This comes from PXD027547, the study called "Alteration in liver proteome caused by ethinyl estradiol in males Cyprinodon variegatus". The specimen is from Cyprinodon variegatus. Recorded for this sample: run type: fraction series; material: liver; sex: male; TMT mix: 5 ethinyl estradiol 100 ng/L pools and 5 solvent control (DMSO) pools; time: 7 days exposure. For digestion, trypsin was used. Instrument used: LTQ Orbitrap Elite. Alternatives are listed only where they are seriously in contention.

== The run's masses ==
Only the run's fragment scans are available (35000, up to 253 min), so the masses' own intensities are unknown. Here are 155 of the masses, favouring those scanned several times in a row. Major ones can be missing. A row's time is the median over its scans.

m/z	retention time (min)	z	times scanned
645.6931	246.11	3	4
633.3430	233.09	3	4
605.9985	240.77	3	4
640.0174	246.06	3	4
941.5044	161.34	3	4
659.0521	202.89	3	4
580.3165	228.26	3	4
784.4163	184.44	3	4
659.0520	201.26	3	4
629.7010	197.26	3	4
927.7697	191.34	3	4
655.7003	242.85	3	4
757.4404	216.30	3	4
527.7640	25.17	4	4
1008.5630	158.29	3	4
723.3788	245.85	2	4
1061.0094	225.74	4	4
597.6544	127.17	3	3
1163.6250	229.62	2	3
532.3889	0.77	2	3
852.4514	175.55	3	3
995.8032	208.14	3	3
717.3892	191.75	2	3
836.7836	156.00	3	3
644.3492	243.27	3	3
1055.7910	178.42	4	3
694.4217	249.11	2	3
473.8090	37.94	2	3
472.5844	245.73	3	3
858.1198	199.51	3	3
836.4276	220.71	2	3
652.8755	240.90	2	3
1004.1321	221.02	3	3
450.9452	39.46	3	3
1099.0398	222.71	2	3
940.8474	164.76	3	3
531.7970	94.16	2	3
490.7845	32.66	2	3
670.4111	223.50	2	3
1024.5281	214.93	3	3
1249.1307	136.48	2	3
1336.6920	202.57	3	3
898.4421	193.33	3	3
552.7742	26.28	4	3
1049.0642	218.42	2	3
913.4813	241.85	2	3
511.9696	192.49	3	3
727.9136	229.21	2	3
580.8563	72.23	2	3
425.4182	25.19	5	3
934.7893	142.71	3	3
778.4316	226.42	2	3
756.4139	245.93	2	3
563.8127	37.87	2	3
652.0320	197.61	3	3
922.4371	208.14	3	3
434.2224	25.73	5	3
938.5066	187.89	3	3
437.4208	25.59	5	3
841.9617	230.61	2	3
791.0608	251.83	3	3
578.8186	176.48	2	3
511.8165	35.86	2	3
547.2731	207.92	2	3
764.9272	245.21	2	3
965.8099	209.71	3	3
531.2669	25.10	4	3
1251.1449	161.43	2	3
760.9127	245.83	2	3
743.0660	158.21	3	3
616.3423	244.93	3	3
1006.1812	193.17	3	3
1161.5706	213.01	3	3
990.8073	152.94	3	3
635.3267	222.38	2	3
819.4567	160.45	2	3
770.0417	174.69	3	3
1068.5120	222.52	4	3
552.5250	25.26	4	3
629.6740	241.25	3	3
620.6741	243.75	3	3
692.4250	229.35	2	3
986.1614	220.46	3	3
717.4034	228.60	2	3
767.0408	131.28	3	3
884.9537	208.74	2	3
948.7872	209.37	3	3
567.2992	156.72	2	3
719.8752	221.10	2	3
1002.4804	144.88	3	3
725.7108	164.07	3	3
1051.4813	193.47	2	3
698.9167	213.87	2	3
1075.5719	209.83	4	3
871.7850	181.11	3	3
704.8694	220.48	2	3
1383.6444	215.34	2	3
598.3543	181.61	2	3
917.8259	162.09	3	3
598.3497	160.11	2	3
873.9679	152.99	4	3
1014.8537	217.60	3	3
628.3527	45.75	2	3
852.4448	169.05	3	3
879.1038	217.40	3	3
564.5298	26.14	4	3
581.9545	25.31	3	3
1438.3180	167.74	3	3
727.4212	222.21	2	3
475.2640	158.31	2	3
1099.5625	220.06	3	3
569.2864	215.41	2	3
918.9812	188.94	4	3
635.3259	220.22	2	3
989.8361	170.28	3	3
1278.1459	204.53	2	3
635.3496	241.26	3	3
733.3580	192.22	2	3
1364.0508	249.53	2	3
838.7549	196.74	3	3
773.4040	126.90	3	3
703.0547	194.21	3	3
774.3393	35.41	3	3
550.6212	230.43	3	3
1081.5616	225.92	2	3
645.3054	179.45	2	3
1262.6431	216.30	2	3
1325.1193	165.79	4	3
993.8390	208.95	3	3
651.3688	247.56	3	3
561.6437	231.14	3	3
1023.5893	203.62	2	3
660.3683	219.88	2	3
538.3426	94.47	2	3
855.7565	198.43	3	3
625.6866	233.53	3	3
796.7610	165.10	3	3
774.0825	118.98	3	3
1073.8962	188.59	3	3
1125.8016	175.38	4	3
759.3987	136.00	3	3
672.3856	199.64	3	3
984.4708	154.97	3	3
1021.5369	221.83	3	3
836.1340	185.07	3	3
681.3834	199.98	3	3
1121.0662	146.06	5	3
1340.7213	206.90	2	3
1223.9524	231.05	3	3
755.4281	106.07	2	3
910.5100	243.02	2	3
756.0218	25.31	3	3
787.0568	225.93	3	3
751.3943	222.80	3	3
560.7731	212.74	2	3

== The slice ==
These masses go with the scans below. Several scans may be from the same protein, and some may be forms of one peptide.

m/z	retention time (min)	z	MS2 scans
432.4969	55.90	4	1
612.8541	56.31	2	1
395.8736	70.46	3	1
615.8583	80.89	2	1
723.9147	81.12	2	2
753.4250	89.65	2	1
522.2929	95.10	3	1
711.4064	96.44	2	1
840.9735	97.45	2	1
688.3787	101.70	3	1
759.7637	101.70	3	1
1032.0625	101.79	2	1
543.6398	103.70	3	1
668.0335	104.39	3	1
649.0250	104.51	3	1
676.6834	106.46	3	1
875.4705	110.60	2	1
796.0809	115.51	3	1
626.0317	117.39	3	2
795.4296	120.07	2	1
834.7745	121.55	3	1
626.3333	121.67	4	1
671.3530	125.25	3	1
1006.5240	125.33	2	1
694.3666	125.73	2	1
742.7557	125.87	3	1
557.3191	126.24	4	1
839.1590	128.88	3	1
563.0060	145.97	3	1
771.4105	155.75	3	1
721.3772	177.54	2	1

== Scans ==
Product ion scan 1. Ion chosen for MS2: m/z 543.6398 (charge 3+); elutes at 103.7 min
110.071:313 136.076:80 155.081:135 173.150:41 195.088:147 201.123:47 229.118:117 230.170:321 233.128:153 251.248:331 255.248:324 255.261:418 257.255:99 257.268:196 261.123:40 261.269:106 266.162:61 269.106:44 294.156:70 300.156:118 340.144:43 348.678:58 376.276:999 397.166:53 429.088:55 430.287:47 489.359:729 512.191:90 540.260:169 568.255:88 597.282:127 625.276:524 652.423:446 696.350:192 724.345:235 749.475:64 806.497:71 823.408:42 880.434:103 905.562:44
Interpretation: LDAMHGVVGPYIK(tmt) (prob. 0.99)
Peaks accounted for: y(1) at 376.28; y(2) at 489.36; b(6) at 625.28; y(3) at 652.42; whole tag at 230.17; immonium H at 110.07; b(7) at 724.35; a(7) at 696.35; a(5) at 540.26; internal PY-CO at 233.13; internal HG at 195.09; internal GP at 155.08; a(6) at 597.28; b(3) at 300.16; b(2) at 229.12; b(9) at 880.43; b(5) at 568.26; immonium Y at 136.08; y(5) at 806.50; internal HGV at 294.16; y(4) at 749.48; internal AMHG at 397.17; a(2) at 201.12; y(6) at 905.56; internal MH at 269.11; internal AMH at 340.14; b(8) at 823.41; internal PY at 261.12

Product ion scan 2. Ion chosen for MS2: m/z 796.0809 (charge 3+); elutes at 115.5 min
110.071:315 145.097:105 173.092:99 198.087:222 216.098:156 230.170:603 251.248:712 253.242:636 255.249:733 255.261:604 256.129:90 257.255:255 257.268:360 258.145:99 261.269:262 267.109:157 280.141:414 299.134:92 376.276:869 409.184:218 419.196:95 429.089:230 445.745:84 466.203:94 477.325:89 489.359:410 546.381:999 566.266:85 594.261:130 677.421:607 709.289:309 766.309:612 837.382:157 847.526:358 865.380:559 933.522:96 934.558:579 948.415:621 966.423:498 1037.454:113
Interpretation: AAHEGGADGVTATNTVSGLMGLK(tmt) (prob. 0.99)
Peaks accounted for: y(3) at 546.38; y(1) at 376.28; b(11)-H2O at 948.42; b(9) at 766.31; y(4) at 677.42; whole tag at 230.17; y(7) at 934.56; b(10) at 865.38; b(11) at 966.42; b(3) at 280.14; y(2) at 489.36; y(6) at 847.53; immonium H at 110.07; b(8) at 709.29; internal TN-H2O at 198.09; b(4) at 409.18; internal HE at 267.11; a(10) at 837.38; internal TN at 216.10; b(7) at 594.26; b(12) at 1037.45; internal TA-CO at 145.10; internal TA at 173.09; internal GVT at 258.15; b(5) at 466.20; a(7) at 566.27

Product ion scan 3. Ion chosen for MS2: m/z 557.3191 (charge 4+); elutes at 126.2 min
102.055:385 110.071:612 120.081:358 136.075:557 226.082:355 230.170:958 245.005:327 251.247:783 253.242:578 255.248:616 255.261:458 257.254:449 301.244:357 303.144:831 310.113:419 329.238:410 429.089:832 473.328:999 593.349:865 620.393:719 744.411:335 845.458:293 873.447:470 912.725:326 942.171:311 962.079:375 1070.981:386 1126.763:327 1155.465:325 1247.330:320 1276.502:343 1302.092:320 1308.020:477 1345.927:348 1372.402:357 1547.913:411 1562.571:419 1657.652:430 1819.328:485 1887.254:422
Interpretation: (tmt)-VTAENEIVVGDHLFPK(tmt) (prob. 0.90)
Peaks accounted for: y(2) at 473.33; whole tag at 230.17; y(3) at 620.39; immonium H at 110.07; b(6) at 873.45; internal GDH at 310.11; b(1) at 329.24; immonium E at 102.06; immonium F at 120.08; a(1) at 301.24; b(5) at 744.41; a(6) at 845.46

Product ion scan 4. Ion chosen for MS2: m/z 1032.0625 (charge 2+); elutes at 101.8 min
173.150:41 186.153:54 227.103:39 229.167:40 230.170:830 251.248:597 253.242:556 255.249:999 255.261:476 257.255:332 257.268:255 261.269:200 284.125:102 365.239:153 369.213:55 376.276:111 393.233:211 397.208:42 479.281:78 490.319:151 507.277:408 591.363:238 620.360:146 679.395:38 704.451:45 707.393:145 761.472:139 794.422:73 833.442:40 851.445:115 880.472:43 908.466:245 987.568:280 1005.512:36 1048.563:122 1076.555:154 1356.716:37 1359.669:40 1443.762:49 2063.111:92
Interpretation: (tmt)-YNISSGGPAPEGITNK(tmt) (prob. 0.99)
Peaks accounted for: whole tag at 230.17; b(2) at 507.28; y(7) at 987.57; b(7) at 908.47; y(3) at 591.36; b(1) at 393.23; b(9) at 1076.56; a(1) at 365.24; y(2) at 490.32; b(3) at 620.36; b(4) at 707.39; y(5) at 761.47; a(9) at 1048.56; b(6) at 851.45; y(1) at 376.28; internal PEG at 284.13; prec at 2063.11; a(2) at 479.28; b(5) at 794.42; y(13) at 1443.76; y(4) at 704.45; a(7) at 880.47; internal PEGI at 397.21; b(6)-H2O at 833.44; b(12) at 1359.67; a(4) at 679.40; b(8) at 1005.51

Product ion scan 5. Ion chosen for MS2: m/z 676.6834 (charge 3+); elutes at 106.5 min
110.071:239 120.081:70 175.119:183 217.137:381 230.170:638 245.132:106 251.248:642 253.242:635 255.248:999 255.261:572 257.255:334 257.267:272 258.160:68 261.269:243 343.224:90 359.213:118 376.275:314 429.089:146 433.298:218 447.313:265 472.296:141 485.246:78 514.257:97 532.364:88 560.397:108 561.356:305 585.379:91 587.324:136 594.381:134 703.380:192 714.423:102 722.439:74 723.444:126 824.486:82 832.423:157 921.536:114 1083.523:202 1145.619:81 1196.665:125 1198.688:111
Interpretation: (tmt)-DLETQM(ox)SDPSFVGK(tmt) (prob. 0.90)
Peaks accounted for: whole tag at 230.17; y(1) at 376.28; y(2) at 433.30; b(3) at 587.32; y(3) at 532.36; immonium F at 120.08

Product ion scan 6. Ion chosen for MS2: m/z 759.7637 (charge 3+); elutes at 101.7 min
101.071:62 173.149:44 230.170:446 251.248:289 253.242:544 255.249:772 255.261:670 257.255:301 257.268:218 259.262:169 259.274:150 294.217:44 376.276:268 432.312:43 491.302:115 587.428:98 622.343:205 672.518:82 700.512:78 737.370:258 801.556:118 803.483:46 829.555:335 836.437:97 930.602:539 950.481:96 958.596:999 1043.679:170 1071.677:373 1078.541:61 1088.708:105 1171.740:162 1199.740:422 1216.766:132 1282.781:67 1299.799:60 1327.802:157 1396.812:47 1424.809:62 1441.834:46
Interpretation: (tmt)-K(tmt)IEEIQQNVDMDK(tmt) (prob. 0.99)
Peaks accounted for: b(4) at 958.60; a(4) at 930.60; whole tag at 230.17; b(6) at 1199.74; b(5) at 1071.68; b(3) at 829.56; y(1) at 376.28; y(4) at 737.37; y(3) at 622.34; a(5) at 1043.68; a(6) at 1171.74; b(7) at 1327.80; a(3) at 801.56; y(2) at 491.30; b(1) at 587.43; y(5) at 836.44; y(6) at 950.48; a(2) at 672.52; b(2) at 700.51; immonium Q at 101.07; b(8)-NH3 at 1424.81; y(7) at 1078.54; a(7) at 1299.80; b(8) at 1441.83; b(1)^2+ at 294.22

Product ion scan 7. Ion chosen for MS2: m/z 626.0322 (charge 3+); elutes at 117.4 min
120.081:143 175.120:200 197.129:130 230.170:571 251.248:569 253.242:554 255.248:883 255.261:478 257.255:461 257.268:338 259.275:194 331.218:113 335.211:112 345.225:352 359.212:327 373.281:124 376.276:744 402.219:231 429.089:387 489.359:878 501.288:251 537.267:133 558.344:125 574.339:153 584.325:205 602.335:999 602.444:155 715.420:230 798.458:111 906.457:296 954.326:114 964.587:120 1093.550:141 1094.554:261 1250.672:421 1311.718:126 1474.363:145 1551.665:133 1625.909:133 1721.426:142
Interpretation: (tmt)-GDVTITNDGATILK(tmt) (prob. 0.99)
Peaks accounted for: b(4) at 602.34; y(2) at 489.36; y(1) at 376.28; whole tag at 230.17; b(3) at 501.29; b(2) at 402.22; b(5) at 715.42; b(4)-H2O at 584.33; y(3) at 602.44; a(4) at 574.34; b(6)-H2O at 798.46

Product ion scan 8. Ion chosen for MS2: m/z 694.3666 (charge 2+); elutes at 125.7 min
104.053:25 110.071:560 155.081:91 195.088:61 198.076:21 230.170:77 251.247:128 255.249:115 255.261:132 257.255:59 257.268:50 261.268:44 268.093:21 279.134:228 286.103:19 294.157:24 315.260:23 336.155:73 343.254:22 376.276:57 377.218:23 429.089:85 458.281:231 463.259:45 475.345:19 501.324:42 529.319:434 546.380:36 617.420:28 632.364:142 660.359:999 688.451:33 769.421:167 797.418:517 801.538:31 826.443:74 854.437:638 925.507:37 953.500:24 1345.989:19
Interpretation: (tmt)-LDAMHGVVGPY (prob. 0.99)
Peaks accounted for: b(4) at 660.36; b(6) at 854.44; immonium H at 110.07; b(5) at 797.42; b(3) at 529.32; b(2) at 458.28; y(2) at 279.13; a(5) at 769.42; a(4) at 632.36; internal GP at 155.08; whole tag at 230.17; a(6) at 826.44; y(3) at 336.16; internal HG at 195.09; a(3) at 501.32; a(7) at 925.51; immonium M at 104.05; internal HGV at 294.16; b(7) at 953.50; a(1) at 315.26; b(1) at 343.25

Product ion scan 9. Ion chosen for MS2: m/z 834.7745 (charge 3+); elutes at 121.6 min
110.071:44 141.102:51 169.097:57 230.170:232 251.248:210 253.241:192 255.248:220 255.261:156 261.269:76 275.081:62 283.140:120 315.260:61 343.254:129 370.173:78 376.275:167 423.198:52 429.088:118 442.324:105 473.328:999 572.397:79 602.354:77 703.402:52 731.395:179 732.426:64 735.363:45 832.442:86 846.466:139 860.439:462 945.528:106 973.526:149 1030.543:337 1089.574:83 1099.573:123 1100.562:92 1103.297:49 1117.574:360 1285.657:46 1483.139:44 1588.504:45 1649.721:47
Interpretation: (tmt)-IVC(cam)EELGSPANSAVNC(cam)VPK(tmt) (prob. 0.99)
Peaks accounted for: y(2) at 473.33; b(5) at 860.44; b(8) at 1117.57; b(7) at 1030.54; whole tag at 230.17; b(4) at 731.40; y(1) at 376.28; b(6) at 973.53; y(5) at 846.47; b(1) at 343.25; b(8)-H2O at 1099.57; internal PAN at 283.14; a(6) at 945.53; b(2) at 442.32; a(5) at 832.44; a(8) at 1089.57; y(3) at 572.40; internal SPAN at 370.17; b(3) at 602.35; y(4) at 732.43; internal NC(cam) at 275.08; a(1) at 315.26; internal PA at 169.10; a(4) at 703.40; internal PA-CO at 141.10; b(10) at 1285.66

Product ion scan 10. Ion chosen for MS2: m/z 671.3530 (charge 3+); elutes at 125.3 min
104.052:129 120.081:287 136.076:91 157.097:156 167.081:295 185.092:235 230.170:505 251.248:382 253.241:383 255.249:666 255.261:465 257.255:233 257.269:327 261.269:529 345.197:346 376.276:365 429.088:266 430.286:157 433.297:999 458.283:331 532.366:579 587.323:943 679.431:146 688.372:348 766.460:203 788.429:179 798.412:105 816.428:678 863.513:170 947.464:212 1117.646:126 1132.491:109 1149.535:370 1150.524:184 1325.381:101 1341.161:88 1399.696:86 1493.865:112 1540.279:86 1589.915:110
Compared with scan 5, the neutral mass is about 15.99 Da lighter. The peaks in common include that scan's b(3), y(1), y(2) and y(3).
Interpretation: (tmt)-DLETQMSDPSFVGK(tmt) (prob. 0.99)
Peaks accounted for: y(2) at 433.30; b(3) at 587.32; b(5) at 816.43; y(3) at 532.37; whole tag at 230.17; b(8) at 1149.54; y(1) at 376.28; b(4) at 688.37; b(1) at 345.20; b(2) at 458.28; internal PS-H2O at 167.08; immonium F at 120.08; internal PS at 185.09; b(6) at 947.46; y(5) at 766.46; a(5) at 788.43; y(6) at 863.51; a(2) at 430.29; internal VG at 157.10; y(4) at 679.43; immonium M at 104.05; b(8)-NH3 at 1132.49; b(5)-H2O at 798.41

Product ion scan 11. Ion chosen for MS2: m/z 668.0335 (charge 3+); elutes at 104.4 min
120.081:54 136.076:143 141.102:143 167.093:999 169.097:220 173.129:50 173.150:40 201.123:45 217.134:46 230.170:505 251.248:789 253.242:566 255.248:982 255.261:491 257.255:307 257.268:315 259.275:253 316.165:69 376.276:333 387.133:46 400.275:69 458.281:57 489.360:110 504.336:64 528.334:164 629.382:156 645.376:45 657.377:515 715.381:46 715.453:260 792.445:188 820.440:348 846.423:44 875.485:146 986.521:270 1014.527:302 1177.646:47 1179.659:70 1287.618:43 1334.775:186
Interpretation: (tmt)-GLQEYH(cam)IC(cam)PELK(tmt) (prob. 0.90)
Peaks accounted for: b(4) at 657.38; whole tag at 230.17; b(5) at 820.44; y(1) at 376.28; b(6) at 1014.53; a(6) at 986.52; y(4) at 715.45; a(5) at 792.45; b(3) at 528.33; a(4) at 629.38; y(5) at 875.49; immonium Y at 136.08; y(2) at 489.36; b(2) at 400.28; internal C(cam)PE at 387.13

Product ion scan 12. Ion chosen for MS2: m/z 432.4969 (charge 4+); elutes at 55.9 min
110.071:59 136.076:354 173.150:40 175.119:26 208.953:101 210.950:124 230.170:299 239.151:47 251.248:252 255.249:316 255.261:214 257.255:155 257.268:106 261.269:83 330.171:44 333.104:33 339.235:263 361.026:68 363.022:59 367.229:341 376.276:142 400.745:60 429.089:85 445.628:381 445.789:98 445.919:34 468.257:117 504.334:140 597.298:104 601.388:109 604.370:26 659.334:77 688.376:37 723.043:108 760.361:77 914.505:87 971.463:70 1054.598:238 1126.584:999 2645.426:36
Interpretation: (tmt)-HYEVRPDPAGK(tmt) (prob. 0.99)
Peaks accounted for: b(7) at 1126.58; immonium Y at 136.08; b(1) at 367.23; whole tag at 230.17; a(1) at 339.24; y(1) at 376.28; y(3) at 504.33; internal VRPD at 468.26; y(4) at 601.39; b(5) at 914.51; b(3) at 659.33; immonium H at 110.07; b(3)^2+ at 330.17

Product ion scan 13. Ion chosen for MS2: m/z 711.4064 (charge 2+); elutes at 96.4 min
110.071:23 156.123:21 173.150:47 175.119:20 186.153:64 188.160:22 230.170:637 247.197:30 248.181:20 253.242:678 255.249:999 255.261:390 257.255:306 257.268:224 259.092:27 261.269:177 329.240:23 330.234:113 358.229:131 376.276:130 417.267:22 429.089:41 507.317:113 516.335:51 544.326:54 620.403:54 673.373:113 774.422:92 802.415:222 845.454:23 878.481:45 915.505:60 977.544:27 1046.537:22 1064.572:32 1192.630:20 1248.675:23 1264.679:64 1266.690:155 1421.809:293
Interpretation: (tmt)-QSVEEIMK(tmt) (prob. 0.99)
Peaks accounted for: whole tag at 230.17; prec at 1421.81; b(5) at 802.42; b(1) at 358.23; y(1) at 376.28; a(1) at 330.23; y(2) at 507.32; b(4) at 673.37; a(5) at 774.42; b(6) at 915.51; b(3) at 544.33; y(3) at 620.40; a(3) at 516.34; y(5) at 878.48; y(7) at 1064.57; y(6) at 977.54; b(7) at 1046.54; a(2) at 417.27

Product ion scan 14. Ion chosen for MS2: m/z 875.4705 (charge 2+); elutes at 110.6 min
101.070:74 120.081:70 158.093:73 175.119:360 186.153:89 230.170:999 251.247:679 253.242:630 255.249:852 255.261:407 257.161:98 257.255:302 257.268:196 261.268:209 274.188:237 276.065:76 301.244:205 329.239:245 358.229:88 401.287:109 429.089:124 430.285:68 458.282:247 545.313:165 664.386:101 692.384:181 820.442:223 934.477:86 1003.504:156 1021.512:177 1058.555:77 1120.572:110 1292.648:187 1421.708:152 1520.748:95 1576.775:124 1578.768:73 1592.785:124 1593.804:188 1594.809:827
Interpretation: (tmt)-VESFQNSVVQEVR (prob. 0.99)
Peaks accounted for: whole tag at 230.17; y(1) at 175.12; b(2) at 458.28; b(1) at 329.24; y(2) at 274.19; b(5) at 820.44; a(1) at 301.24; y(11) at 1292.65; b(4) at 692.38; b(7) at 1021.51; b(3) at 545.31; b(7)-H2O at 1003.50; y(12) at 1421.71; b(8) at 1120.57; a(4) at 664.39; y(2)-NH3 at 257.16; b(6) at 934.48; y(9) at 1058.56; immonium Q at 101.07; y(1)-NH3 at 158.09; immonium F at 120.08; a(2) at 430.29

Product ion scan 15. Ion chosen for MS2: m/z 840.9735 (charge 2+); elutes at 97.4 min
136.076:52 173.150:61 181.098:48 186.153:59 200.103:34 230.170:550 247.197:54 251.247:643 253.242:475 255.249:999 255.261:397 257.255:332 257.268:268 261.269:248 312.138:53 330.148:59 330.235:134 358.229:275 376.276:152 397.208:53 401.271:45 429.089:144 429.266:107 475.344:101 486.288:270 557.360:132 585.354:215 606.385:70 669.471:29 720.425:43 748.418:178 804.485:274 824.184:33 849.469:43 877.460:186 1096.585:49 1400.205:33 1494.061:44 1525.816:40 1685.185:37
Interpretation: (tmt)-QAGVYEPTMVK(tmt) (prob. 0.99)
Peaks accounted for: whole tag at 230.17; b(1) at 358.23; y(5) at 804.49; b(3) at 486.29; b(4) at 585.35; b(6) at 877.46; b(5) at 748.42; y(1) at 376.28; a(1) at 330.24; a(4) at 557.36; b(2) at 429.27; y(2) at 475.34; y(3) at 606.39; internal PTM at 330.15; internal PTM-H2O at 312.14; immonium Y at 136.08; y(7) at 1096.59; a(2) at 401.27; a(5) at 720.43; a(6) at 849.47

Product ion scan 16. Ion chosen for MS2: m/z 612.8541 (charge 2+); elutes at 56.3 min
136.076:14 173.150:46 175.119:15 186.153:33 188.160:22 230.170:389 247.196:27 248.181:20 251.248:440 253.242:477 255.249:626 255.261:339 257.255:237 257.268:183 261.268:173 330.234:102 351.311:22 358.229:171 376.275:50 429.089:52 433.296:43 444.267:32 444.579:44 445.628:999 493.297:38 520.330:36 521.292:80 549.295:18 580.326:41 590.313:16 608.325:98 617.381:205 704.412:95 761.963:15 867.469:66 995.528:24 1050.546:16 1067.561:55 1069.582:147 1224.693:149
Interpretation: (tmt)-QYSPSGK(tmt) (prob. 0.95)
Peaks accounted for: whole tag at 230.17; y(4) at 617.38; b(1) at 358.23; prec at 1224.69; a(1) at 330.23; b(3) at 608.33; y(5) at 704.41; b(2) at 521.29; y(6) at 867.47; y(1) at 376.28; y(2) at 433.30; a(3) at 580.33; a(2) at 493.30; y(3) at 520.33; b(3)-H2O at 590.31; immonium Y at 136.08

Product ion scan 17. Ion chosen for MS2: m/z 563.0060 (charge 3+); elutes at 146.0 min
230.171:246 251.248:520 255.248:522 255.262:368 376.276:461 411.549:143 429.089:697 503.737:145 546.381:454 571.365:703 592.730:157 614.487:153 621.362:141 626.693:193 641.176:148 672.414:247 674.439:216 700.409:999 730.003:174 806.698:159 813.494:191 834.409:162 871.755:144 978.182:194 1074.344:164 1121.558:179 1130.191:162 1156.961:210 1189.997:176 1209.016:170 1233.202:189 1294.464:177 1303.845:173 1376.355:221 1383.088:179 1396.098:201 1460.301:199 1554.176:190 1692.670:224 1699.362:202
Interpretation: (tmt)-ILDEIAEQGIK(tmt) (prob. 0.90)
Peaks accounted for: b(4) at 700.41; b(3) at 571.37; y(1) at 376.28; y(3) at 546.38; a(4) at 672.41; whole tag at 230.17; y(4) at 674.44; b(5) at 813.49

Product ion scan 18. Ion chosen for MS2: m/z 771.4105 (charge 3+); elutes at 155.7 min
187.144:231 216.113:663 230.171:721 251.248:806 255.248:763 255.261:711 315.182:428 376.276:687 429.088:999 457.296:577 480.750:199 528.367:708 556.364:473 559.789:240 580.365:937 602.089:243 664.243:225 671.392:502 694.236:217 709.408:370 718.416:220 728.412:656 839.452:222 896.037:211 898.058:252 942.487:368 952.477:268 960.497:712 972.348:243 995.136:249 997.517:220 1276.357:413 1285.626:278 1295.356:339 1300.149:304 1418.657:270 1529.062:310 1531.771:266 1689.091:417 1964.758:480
Interpretation: (tmt)-GLGVN(deam)GMTLSSLNEEGFK(tmt) (prob. 0.99)
Peaks accounted for: y(3) at 580.37; whole tag at 230.17; b(8) at 960.50; a(4) at 528.37; y(1) at 376.28; b(6) at 728.41; b(3) at 457.30; b(5) at 671.39; b(4) at 556.36; y(4) at 709.41; b(8)-H2O at 942.49

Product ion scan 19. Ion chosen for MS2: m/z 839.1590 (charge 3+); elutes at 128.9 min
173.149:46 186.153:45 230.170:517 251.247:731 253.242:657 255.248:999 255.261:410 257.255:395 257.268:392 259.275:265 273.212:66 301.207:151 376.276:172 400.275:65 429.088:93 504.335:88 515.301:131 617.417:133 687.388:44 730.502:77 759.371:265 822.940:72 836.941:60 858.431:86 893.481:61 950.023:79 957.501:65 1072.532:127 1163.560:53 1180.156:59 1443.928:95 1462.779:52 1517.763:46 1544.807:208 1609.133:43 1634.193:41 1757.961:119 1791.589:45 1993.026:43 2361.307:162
Interpretation: (tmt)-AVDEDVVDK(tmt)DQILLQK(tmt) (prob. 0.99)
Peaks accounted for: whole tag at 230.17; b(5) at 759.37; b(10) at 1544.81; y(1) at 376.28; b(1) at 301.21; y(3) at 617.42; b(3) at 515.30; b(8) at 1072.53; y(8) at 1443.93; y(2) at 504.34; b(6) at 858.43; b(13)^2+ at 950.02; y(4) at 730.50; a(1) at 273.21; b(2) at 400.28; b(7) at 957.50; b(12)^2+ at 893.48; b(11)^2+ at 836.94; internal VDK(tmt)D at 687.39

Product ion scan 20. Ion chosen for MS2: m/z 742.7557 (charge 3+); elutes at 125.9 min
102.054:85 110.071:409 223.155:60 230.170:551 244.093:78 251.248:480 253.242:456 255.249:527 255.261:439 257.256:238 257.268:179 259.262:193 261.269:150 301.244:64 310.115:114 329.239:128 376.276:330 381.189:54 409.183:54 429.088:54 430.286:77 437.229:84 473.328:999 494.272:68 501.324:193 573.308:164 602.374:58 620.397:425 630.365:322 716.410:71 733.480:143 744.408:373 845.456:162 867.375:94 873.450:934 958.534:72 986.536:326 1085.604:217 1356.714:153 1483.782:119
Same neutral mass as scan 3, in a different charge state and at about the same time. Recurring here: scan 3's b(1), b(5), b(6), y(2) and y(3).
Interpretation: (tmt)-VTAENEIVVGDHLFPK(tmt) (prob. 0.99)
Peaks accounted for: y(2) at 473.33; b(6) at 873.45; whole tag at 230.17; y(3) at 620.40; immonium H at 110.07; b(5) at 744.41; y(1) at 376.28; b(7) at 986.54; b(4) at 630.37; b(8) at 1085.60; b(3) at 501.32; a(6) at 845.46; b(11) at 1356.71; y(4) at 733.48; b(1) at 329.24; internal GDH at 310.12; immonium E at 102.05; internal EN at 244.09; b(2) at 430.29; a(5) at 716.41; a(1) at 301.24; a(4) at 602.37; internal VGDH at 409.18

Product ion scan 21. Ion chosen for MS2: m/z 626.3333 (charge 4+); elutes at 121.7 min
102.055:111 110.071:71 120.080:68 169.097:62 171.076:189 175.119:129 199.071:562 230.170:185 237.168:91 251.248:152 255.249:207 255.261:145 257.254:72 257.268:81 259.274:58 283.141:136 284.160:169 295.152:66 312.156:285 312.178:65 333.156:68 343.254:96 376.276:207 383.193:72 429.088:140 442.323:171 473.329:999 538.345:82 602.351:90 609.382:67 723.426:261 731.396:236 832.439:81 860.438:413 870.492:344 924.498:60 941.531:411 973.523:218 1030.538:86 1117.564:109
Same neutral mass as scan 9, in a different charge state and at about the same time. Recurring here: scan 9's b(2), b(3), b(4), b(5), b(6), b(7), y(1) and y(2).
Interpretation: (tmt)-IVC(cam)EELGSPANSAVNC(cam)VPK(tmt) (prob. 0.99)
Peaks accounted for: y(2) at 473.33; b(5) at 860.44; b(4) at 731.40; b(6) at 973.52; y(1) at 376.28; whole tag at 230.17; b(2) at 442.32; internal PAN at 283.14; immonium E at 102.06; b(1) at 343.25; y(2)^2+ at 237.17; b(3) at 602.35; b(7) at 1030.54; a(5) at 832.44

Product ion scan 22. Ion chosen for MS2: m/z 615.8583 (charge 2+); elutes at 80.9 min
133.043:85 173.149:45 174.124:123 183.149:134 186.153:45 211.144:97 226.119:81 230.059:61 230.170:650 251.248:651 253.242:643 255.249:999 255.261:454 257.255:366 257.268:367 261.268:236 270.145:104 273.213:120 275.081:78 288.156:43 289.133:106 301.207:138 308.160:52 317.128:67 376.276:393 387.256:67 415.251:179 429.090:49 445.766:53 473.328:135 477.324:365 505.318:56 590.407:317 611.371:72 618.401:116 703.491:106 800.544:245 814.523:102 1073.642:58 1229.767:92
Interpretation: (tmt)-DLVTNVSPR as its M+1 isotope (prob. 0.60)
Peaks accounted for: whole tag at 230.17

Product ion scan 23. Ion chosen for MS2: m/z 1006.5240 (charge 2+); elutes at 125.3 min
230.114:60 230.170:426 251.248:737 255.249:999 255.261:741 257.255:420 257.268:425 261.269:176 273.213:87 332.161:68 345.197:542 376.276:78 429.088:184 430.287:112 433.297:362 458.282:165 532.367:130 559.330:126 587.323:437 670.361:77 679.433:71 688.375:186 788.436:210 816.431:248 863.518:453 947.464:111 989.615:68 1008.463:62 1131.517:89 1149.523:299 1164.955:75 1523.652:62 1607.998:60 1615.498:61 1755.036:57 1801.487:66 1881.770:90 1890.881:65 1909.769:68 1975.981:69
The same neutral mass as scan 10, at another charge and at about the same time. The peaks in common include that scan's b(5), b(6), b(8), y(1), y(2), y(3), y(4) and y(6).
Interpretation: (tmt)-DLETQMSDPSFVGK(tmt) (prob. 0.99)
Peaks accounted for: b(1) at 345.20; y(6) at 863.52; b(3) at 587.32; whole tag at 230.17; y(2) at 433.30; b(8) at 1149.52; b(5) at 816.43; a(5) at 788.44; b(4) at 688.38; b(2) at 458.28; y(3) at 532.37; a(3) at 559.33; a(2) at 430.29; b(6) at 947.46; b(8)-H2O at 1131.52; y(1) at 376.28; b(4)-H2O at 670.36; y(4) at 679.43; internal PSF at 332.16

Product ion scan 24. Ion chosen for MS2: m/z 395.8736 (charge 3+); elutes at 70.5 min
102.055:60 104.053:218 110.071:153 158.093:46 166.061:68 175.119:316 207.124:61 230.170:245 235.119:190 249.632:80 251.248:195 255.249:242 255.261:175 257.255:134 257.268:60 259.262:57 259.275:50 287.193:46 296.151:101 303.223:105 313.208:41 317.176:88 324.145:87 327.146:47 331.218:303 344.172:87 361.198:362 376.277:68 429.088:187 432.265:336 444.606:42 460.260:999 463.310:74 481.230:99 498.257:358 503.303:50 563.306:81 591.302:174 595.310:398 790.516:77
Interpretation: (tmt)-TEMPHWR (prob. 0.99)
Peaks accounted for: b(2) at 460.26; y(4) at 595.31; y(2) at 361.20; y(3) at 498.26; a(2) at 432.27; y(1) at 175.12; b(1) at 331.22; whole tag at 230.17; immonium M at 104.05; internal PH at 235.12; b(3) at 591.30; immonium H at 110.07; a(1) at 303.22; internal HW-CO at 296.15; y(3)-NH3 at 481.23; y(2)-NH3 at 344.17; internal HW at 324.15; a(3) at 563.31; y(3)^2+ at 249.63; internal PH-CO at 207.12; immonium E at 102.06; y(1)-NH3 at 158.09

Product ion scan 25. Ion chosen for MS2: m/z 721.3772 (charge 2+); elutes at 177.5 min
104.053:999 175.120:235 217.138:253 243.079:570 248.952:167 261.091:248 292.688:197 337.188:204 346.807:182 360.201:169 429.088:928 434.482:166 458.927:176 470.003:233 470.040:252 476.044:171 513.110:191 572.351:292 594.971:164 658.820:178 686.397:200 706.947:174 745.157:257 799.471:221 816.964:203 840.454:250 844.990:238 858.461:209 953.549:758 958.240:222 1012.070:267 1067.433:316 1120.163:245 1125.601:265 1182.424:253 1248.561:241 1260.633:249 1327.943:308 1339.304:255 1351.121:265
Interpretation: (ac)-SMLDGPLNVLGQR (prob. 0.99)
Peaks accounted for: immonium M at 104.05; y(9) at 953.55; b(2)-H2O at 243.08; y(5) at 572.35; b(2) at 261.09; y(1) at 175.12; y(6) at 686.40; y(3) at 360.20

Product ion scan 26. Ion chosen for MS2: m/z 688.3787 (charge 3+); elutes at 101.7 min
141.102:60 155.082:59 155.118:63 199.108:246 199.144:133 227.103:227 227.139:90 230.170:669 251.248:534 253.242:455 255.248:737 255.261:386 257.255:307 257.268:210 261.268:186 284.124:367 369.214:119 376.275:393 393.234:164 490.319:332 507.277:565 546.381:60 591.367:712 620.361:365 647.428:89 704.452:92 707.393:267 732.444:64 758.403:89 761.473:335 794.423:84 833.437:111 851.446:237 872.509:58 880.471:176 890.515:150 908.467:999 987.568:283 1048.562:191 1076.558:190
Same neutral mass as scan 4, at another charge and at about the same time. The peaks in common include that scan's b(7), b(9), y(1), y(2), y(3), y(4), y(5) and y(7).
Interpretation: (tmt)-YNISSGGPAPEGITNK(tmt) (prob. 0.99)
Peaks accounted for: b(7) at 908.47; y(3) at 591.37; whole tag at 230.17; b(2) at 507.28; y(1) at 376.28; internal PEG at 284.12; b(3) at 620.36; y(5) at 761.47; y(2) at 490.32; y(7) at 987.57; b(4) at 707.39; internal PE-CO at 199.11; b(6) at 851.45; internal PE at 227.10; a(9) at 1048.56; b(9) at 1076.56; a(7) at 880.47; b(1) at 393.23; y(6) at 890.52; b(6)-H2O at 833.44; y(4) at 704.45; b(5) at 794.42; internal GP at 155.08; y(6)-H2O at 872.51

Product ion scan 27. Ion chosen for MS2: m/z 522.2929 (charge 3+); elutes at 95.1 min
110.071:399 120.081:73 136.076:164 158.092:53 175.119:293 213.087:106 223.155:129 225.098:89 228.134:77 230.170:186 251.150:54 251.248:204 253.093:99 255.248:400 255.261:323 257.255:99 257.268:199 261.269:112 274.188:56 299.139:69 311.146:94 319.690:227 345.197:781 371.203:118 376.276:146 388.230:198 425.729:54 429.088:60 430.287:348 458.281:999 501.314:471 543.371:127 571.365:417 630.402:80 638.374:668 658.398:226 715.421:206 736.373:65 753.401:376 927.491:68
Interpretation: (tmt)-DLLSGPN(deam)HINVR (prob. 0.99)
Peaks accounted for: b(2) at 458.28; b(1) at 345.20; y(5) at 638.37; y(4) at 501.31; b(3) at 571.37; immonium H at 110.07; y(6) at 753.40; a(2) at 430.29; y(1) at 175.12; y(5)^2+ at 319.69; b(4) at 658.40; b(5) at 715.42; y(3) at 388.23; whole tag at 230.17; internal HI-CO at 223.16; a(3) at 543.37; y(3)-NH3 at 371.20; internal PN(deam) at 213.09; internal N(deam)H at 253.09; internal N(deam)H-CO at 225.10; a(4) at 630.40; internal IN at 228.13; b(7) at 927.49; y(6)-NH3 at 736.37; y(2) at 274.19; internal HI at 251.15; y(7)^2+ at 425.73; y(1)-NH3 at 158.09

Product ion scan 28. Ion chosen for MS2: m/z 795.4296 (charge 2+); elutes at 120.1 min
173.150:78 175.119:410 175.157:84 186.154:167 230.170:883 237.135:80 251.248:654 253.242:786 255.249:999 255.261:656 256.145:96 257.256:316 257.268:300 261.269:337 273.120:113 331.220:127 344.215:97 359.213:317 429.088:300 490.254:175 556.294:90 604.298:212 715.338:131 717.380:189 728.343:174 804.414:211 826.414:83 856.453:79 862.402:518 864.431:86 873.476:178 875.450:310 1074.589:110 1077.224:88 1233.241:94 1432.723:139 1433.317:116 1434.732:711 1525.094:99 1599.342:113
Interpretation: (tmt)-EMNISAVVVGADR (prob. 0.99)
Peaks accounted for: whole tag at 230.17; y(1) at 175.12; b(1) at 359.21; b(6) at 875.45; b(3) at 604.30; b(5) at 804.41; b(4) at 717.38; y(9) at 873.48; b(2) at 490.25; a(1) at 331.22; y(2)-NH3 at 273.12; y(9)-NH3 at 856.45

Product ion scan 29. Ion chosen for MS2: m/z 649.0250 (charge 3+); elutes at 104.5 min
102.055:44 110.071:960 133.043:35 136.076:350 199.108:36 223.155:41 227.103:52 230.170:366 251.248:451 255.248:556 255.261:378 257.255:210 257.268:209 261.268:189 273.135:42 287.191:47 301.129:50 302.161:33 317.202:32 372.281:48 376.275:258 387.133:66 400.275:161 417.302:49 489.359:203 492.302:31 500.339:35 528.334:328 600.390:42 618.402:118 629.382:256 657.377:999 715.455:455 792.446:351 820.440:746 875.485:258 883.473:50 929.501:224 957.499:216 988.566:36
Against scan 11, this peptide measures about 57.03 Da lighter. Shared peaks include that scan's b(2), b(3), b(4), b(5), y(1), y(2), y(4) and y(5). Moved by the same mass: that scan's b(6) to 957.50.
Interpretation: (tmt)-GLQEYHIC(cam)PELK(tmt) (prob. 0.99)
Peaks accounted for: b(4) at 657.38; immonium H at 110.07; b(5) at 820.44; y(4) at 715.46; whole tag at 230.17; a(5) at 792.45; immonium Y at 136.08; b(3) at 528.33; y(5) at 875.49; y(1) at 376.28; a(4) at 629.38; a(6) at 929.50; b(6) at 957.50; y(2) at 489.36; b(2) at 400.28; y(3) at 618.40; internal C(cam)PE at 387.13; internal PE at 227.10; internal YH at 301.13; a(2) at 372.28; b(1) at 287.19; immonium E at 102.06; internal YH-CO at 273.14; y(3)-H2O at 600.39; y(6) at 988.57; internal PE-CO at 199.11; immonium C(cam) at 133.04; a(3) at 500.34

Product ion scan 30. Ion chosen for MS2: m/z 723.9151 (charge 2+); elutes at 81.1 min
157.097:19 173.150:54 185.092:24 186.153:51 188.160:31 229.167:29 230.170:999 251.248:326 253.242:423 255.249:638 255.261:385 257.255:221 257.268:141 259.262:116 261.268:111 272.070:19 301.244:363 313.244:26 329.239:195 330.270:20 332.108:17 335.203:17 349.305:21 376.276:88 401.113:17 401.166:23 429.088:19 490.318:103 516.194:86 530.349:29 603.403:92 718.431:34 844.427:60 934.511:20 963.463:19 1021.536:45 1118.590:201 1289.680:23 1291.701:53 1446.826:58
Interpretation: (tmt)-VPSSEDINK(tmt) (prob. 0.99)
Peaks accounted for: whole tag at 230.17; a(1) at 301.24; y(8) at 1118.59; b(1) at 329.24; y(2) at 490.32; y(3) at 603.40; y(1) at 376.28; internal PSSED at 516.19; b(6) at 844.43; prec at 1446.83; y(7) at 1021.54; y(4) at 718.43; internal PSSE at 401.17; y(6) at 934.51; internal SED at 332.11

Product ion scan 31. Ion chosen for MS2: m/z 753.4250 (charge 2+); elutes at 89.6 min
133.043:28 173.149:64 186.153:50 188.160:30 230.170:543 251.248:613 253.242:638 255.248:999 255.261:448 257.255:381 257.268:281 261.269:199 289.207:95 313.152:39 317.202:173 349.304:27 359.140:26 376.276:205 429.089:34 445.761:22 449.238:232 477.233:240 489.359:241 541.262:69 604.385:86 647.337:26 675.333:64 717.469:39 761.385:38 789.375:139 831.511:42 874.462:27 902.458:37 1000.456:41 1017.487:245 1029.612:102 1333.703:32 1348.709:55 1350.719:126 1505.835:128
Interpretation: (tmt)-SC(cam)PTNLDIK(tmt) (prob. 0.99)
Peaks accounted for: whole tag at 230.17; b(7) at 1017.49; y(2) at 489.36; b(2) at 477.23; a(2) at 449.24; y(1) at 376.28; b(1) at 317.20; b(5) at 789.38; prec at 1505.84; y(7) at 1029.61; a(1) at 289.21; y(3) at 604.39; internal PTNLD at 541.26; b(4) at 675.33; y(5) at 831.51; b(7)-NH3 at 1000.46; internal PTN at 313.15; y(4) at 717.47; a(5) at 761.39; b(6) at 902.46; immonium C(cam) at 133.04; a(6) at 874.46; a(4) at 647.34; internal C(cam)PT at 359.14

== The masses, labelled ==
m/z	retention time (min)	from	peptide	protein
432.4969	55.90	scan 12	(tmt)-HYEVRPDPAGK(tmt)	Cytochrome P450 family 27 subfamily A member 3 (A0A3Q2EI31)
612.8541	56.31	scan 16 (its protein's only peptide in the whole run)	(tmt)-QYSPSGK(tmt)	NHL repeat-containing protein 3 (A0A3Q2FN97) (rests on one peptide)
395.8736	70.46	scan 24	(tmt)-TEMPHWR	Cytochrome P450 family 27 subfamily A member 3 (A0A3Q2EI31)
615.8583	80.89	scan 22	(tmt)-DLVTNVSPR as its M+1 isotope (uncertain)	Dihydropyrimidine dehydrogenase [NADP(+)] (A0A3Q2ED11), if the peptide is right
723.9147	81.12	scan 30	(tmt)-VPSSEDINK(tmt)	Cytochrome P450 family 27 subfamily A member 3 (A0A3Q2EI31)
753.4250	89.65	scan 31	(tmt)-SC(cam)PTNLDIK(tmt)	Dihydropyrimidine dehydrogenase [NADP(+)] (A0A3Q2ED11)
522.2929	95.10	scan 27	(tmt)-DLLSGPN(deam)HINVR	Phosphoglucomutase 1 (A0A3Q2CA10)
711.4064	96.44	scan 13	(tmt)-QSVEEIMK(tmt)	Phosphoglucomutase 1 (A0A3Q2CA10)
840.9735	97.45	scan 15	(tmt)-QAGVYEPTMVK(tmt)	T-complex protein 1 subunit alpha (A0A3Q2FD16)
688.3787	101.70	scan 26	(tmt)-YNISSGGPAPEGITNK(tmt)	Phosphoglucomutase 1 (A0A3Q2CA10)
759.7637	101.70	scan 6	(tmt)-K(tmt)IEEIQQNVDMDK(tmt)	Cytochrome P450 family 27 subfamily A member 3 (A0A3Q2EI31)
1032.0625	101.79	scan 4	(tmt)-YNISSGGPAPEGITNK(tmt)	Phosphoglucomutase 1 (A0A3Q2CA10)
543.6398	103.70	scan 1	LDAMHGVVGPYIK(tmt)	Phosphoglucomutase 1 (A0A3Q2CA10)
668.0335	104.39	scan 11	(tmt)-GLQEYH(cam)IC(cam)PELK(tmt)	Phosphoglucomutase 1 (A0A3Q2CA10)
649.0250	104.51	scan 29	(tmt)-GLQEYHIC(cam)PELK(tmt)	Phosphoglucomutase 1 (A0A3Q2CA10)
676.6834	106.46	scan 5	(tmt)-DLETQM(ox)SDPSFVGK(tmt)	Phosphoglucomutase 1 (A0A3Q2CA10)
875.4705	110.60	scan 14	(tmt)-VESFQNSVVQEVR	Alpha-mannosidase (A0A3Q2E2J6)
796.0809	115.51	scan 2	AAHEGGADGVTATNTVSGLMGLK(tmt)	Dihydropyrimidine dehydrogenase [NADP(+)] (A0A3Q2ED11)
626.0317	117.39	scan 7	(tmt)-GDVTITNDGATILK(tmt)	T-complex protein 1 subunit alpha (A0A3Q2FD16)
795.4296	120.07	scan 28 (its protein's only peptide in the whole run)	(tmt)-EMNISAVVVGADR	MRI1 (rests on one peptide)
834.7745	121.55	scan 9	(tmt)-IVC(cam)EELGSPANSAVNC(cam)VPK(tmt)	Phosphoglucomutase 1 (A0A3Q2CA10)
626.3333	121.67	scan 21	(tmt)-IVC(cam)EELGSPANSAVNC(cam)VPK(tmt)	Phosphoglucomutase 1 (A0A3Q2CA10)
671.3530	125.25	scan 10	(tmt)-DLETQMSDPSFVGK(tmt)	Phosphoglucomutase 1 (A0A3Q2CA10)
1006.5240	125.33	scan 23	(tmt)-DLETQMSDPSFVGK(tmt)	Phosphoglucomutase 1 (A0A3Q2CA10)
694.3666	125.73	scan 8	(tmt)-LDAMHGVVGPY	Phosphoglucomutase 1 (A0A3Q2CA10)
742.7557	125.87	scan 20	(tmt)-VTAENEIVVGDHLFPK(tmt)	Cytochrome P450 family 27 subfamily A member 3 (A0A3Q2EI31)
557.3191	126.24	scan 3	(tmt)-VTAENEIVVGDHLFPK(tmt)	Cytochrome P450 family 27 subfamily A member 3 (A0A3Q2EI31)
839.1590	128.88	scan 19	(tmt)-AVDEDVVDK(tmt)DQILLQK(tmt)	Zgc:63587 (A0A3Q2D9P2)
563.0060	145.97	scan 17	(tmt)-ILDEIAEQGIK(tmt)	Zgc:63587 (A0A3Q2D9P2)
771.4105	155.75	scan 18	(tmt)-GLGVN(deam)GMTLSSLNEEGFK(tmt)	Dihydropyrimidine dehydrogenase [NADP(+)] (A0A3Q2ED11)
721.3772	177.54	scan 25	(ac)-SMLDGPLNVLGQR	T-complex protein 1 subunit alpha (A0A3Q2FD16)

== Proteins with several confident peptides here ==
- Scans 1, 4, 5, 8, 9, 10, 11, 13, 21, 23, 26, 27 and 29: 8 peptides of Phosphoglucomutase 1 (A0A3Q2CA10). These scans cover residues 131-146, 153-164, 209-233, 235-253, 406-413 and 443-456 of its 561 residues.
- Scans 2, 18 and 31: 3 peptides of Dihydropyrimidine dehydrogenase [NADP(+)] (A0A3Q2ED11). These scans cover residues 90-98, 260-277 and 723-745 of its 1022 residues. Scan 22 may belong here too.
- Scans 3, 6, 12, 20, 24 and 30: 5 peptides of Cytochrome P450 family 27 subfamily A member 3 (A0A3Q2EI31). These scans cover residues 125-131, 286-298, 368-376, 400-415 and 489-499 of its 533 residues.
- Scans 7, 15 and 25: 3 peptides of T-complex protein 1 subunit alpha (A0A3Q2FD16). These scans cover residues 2-14, 53-66 and 503-513 of its 558 residues.
- Scans 17 and 19: 2 peptides of Zgc:63587 (A0A3Q2D9P2). These scans cover residues 198-208 and 309-324 of its 348 residues.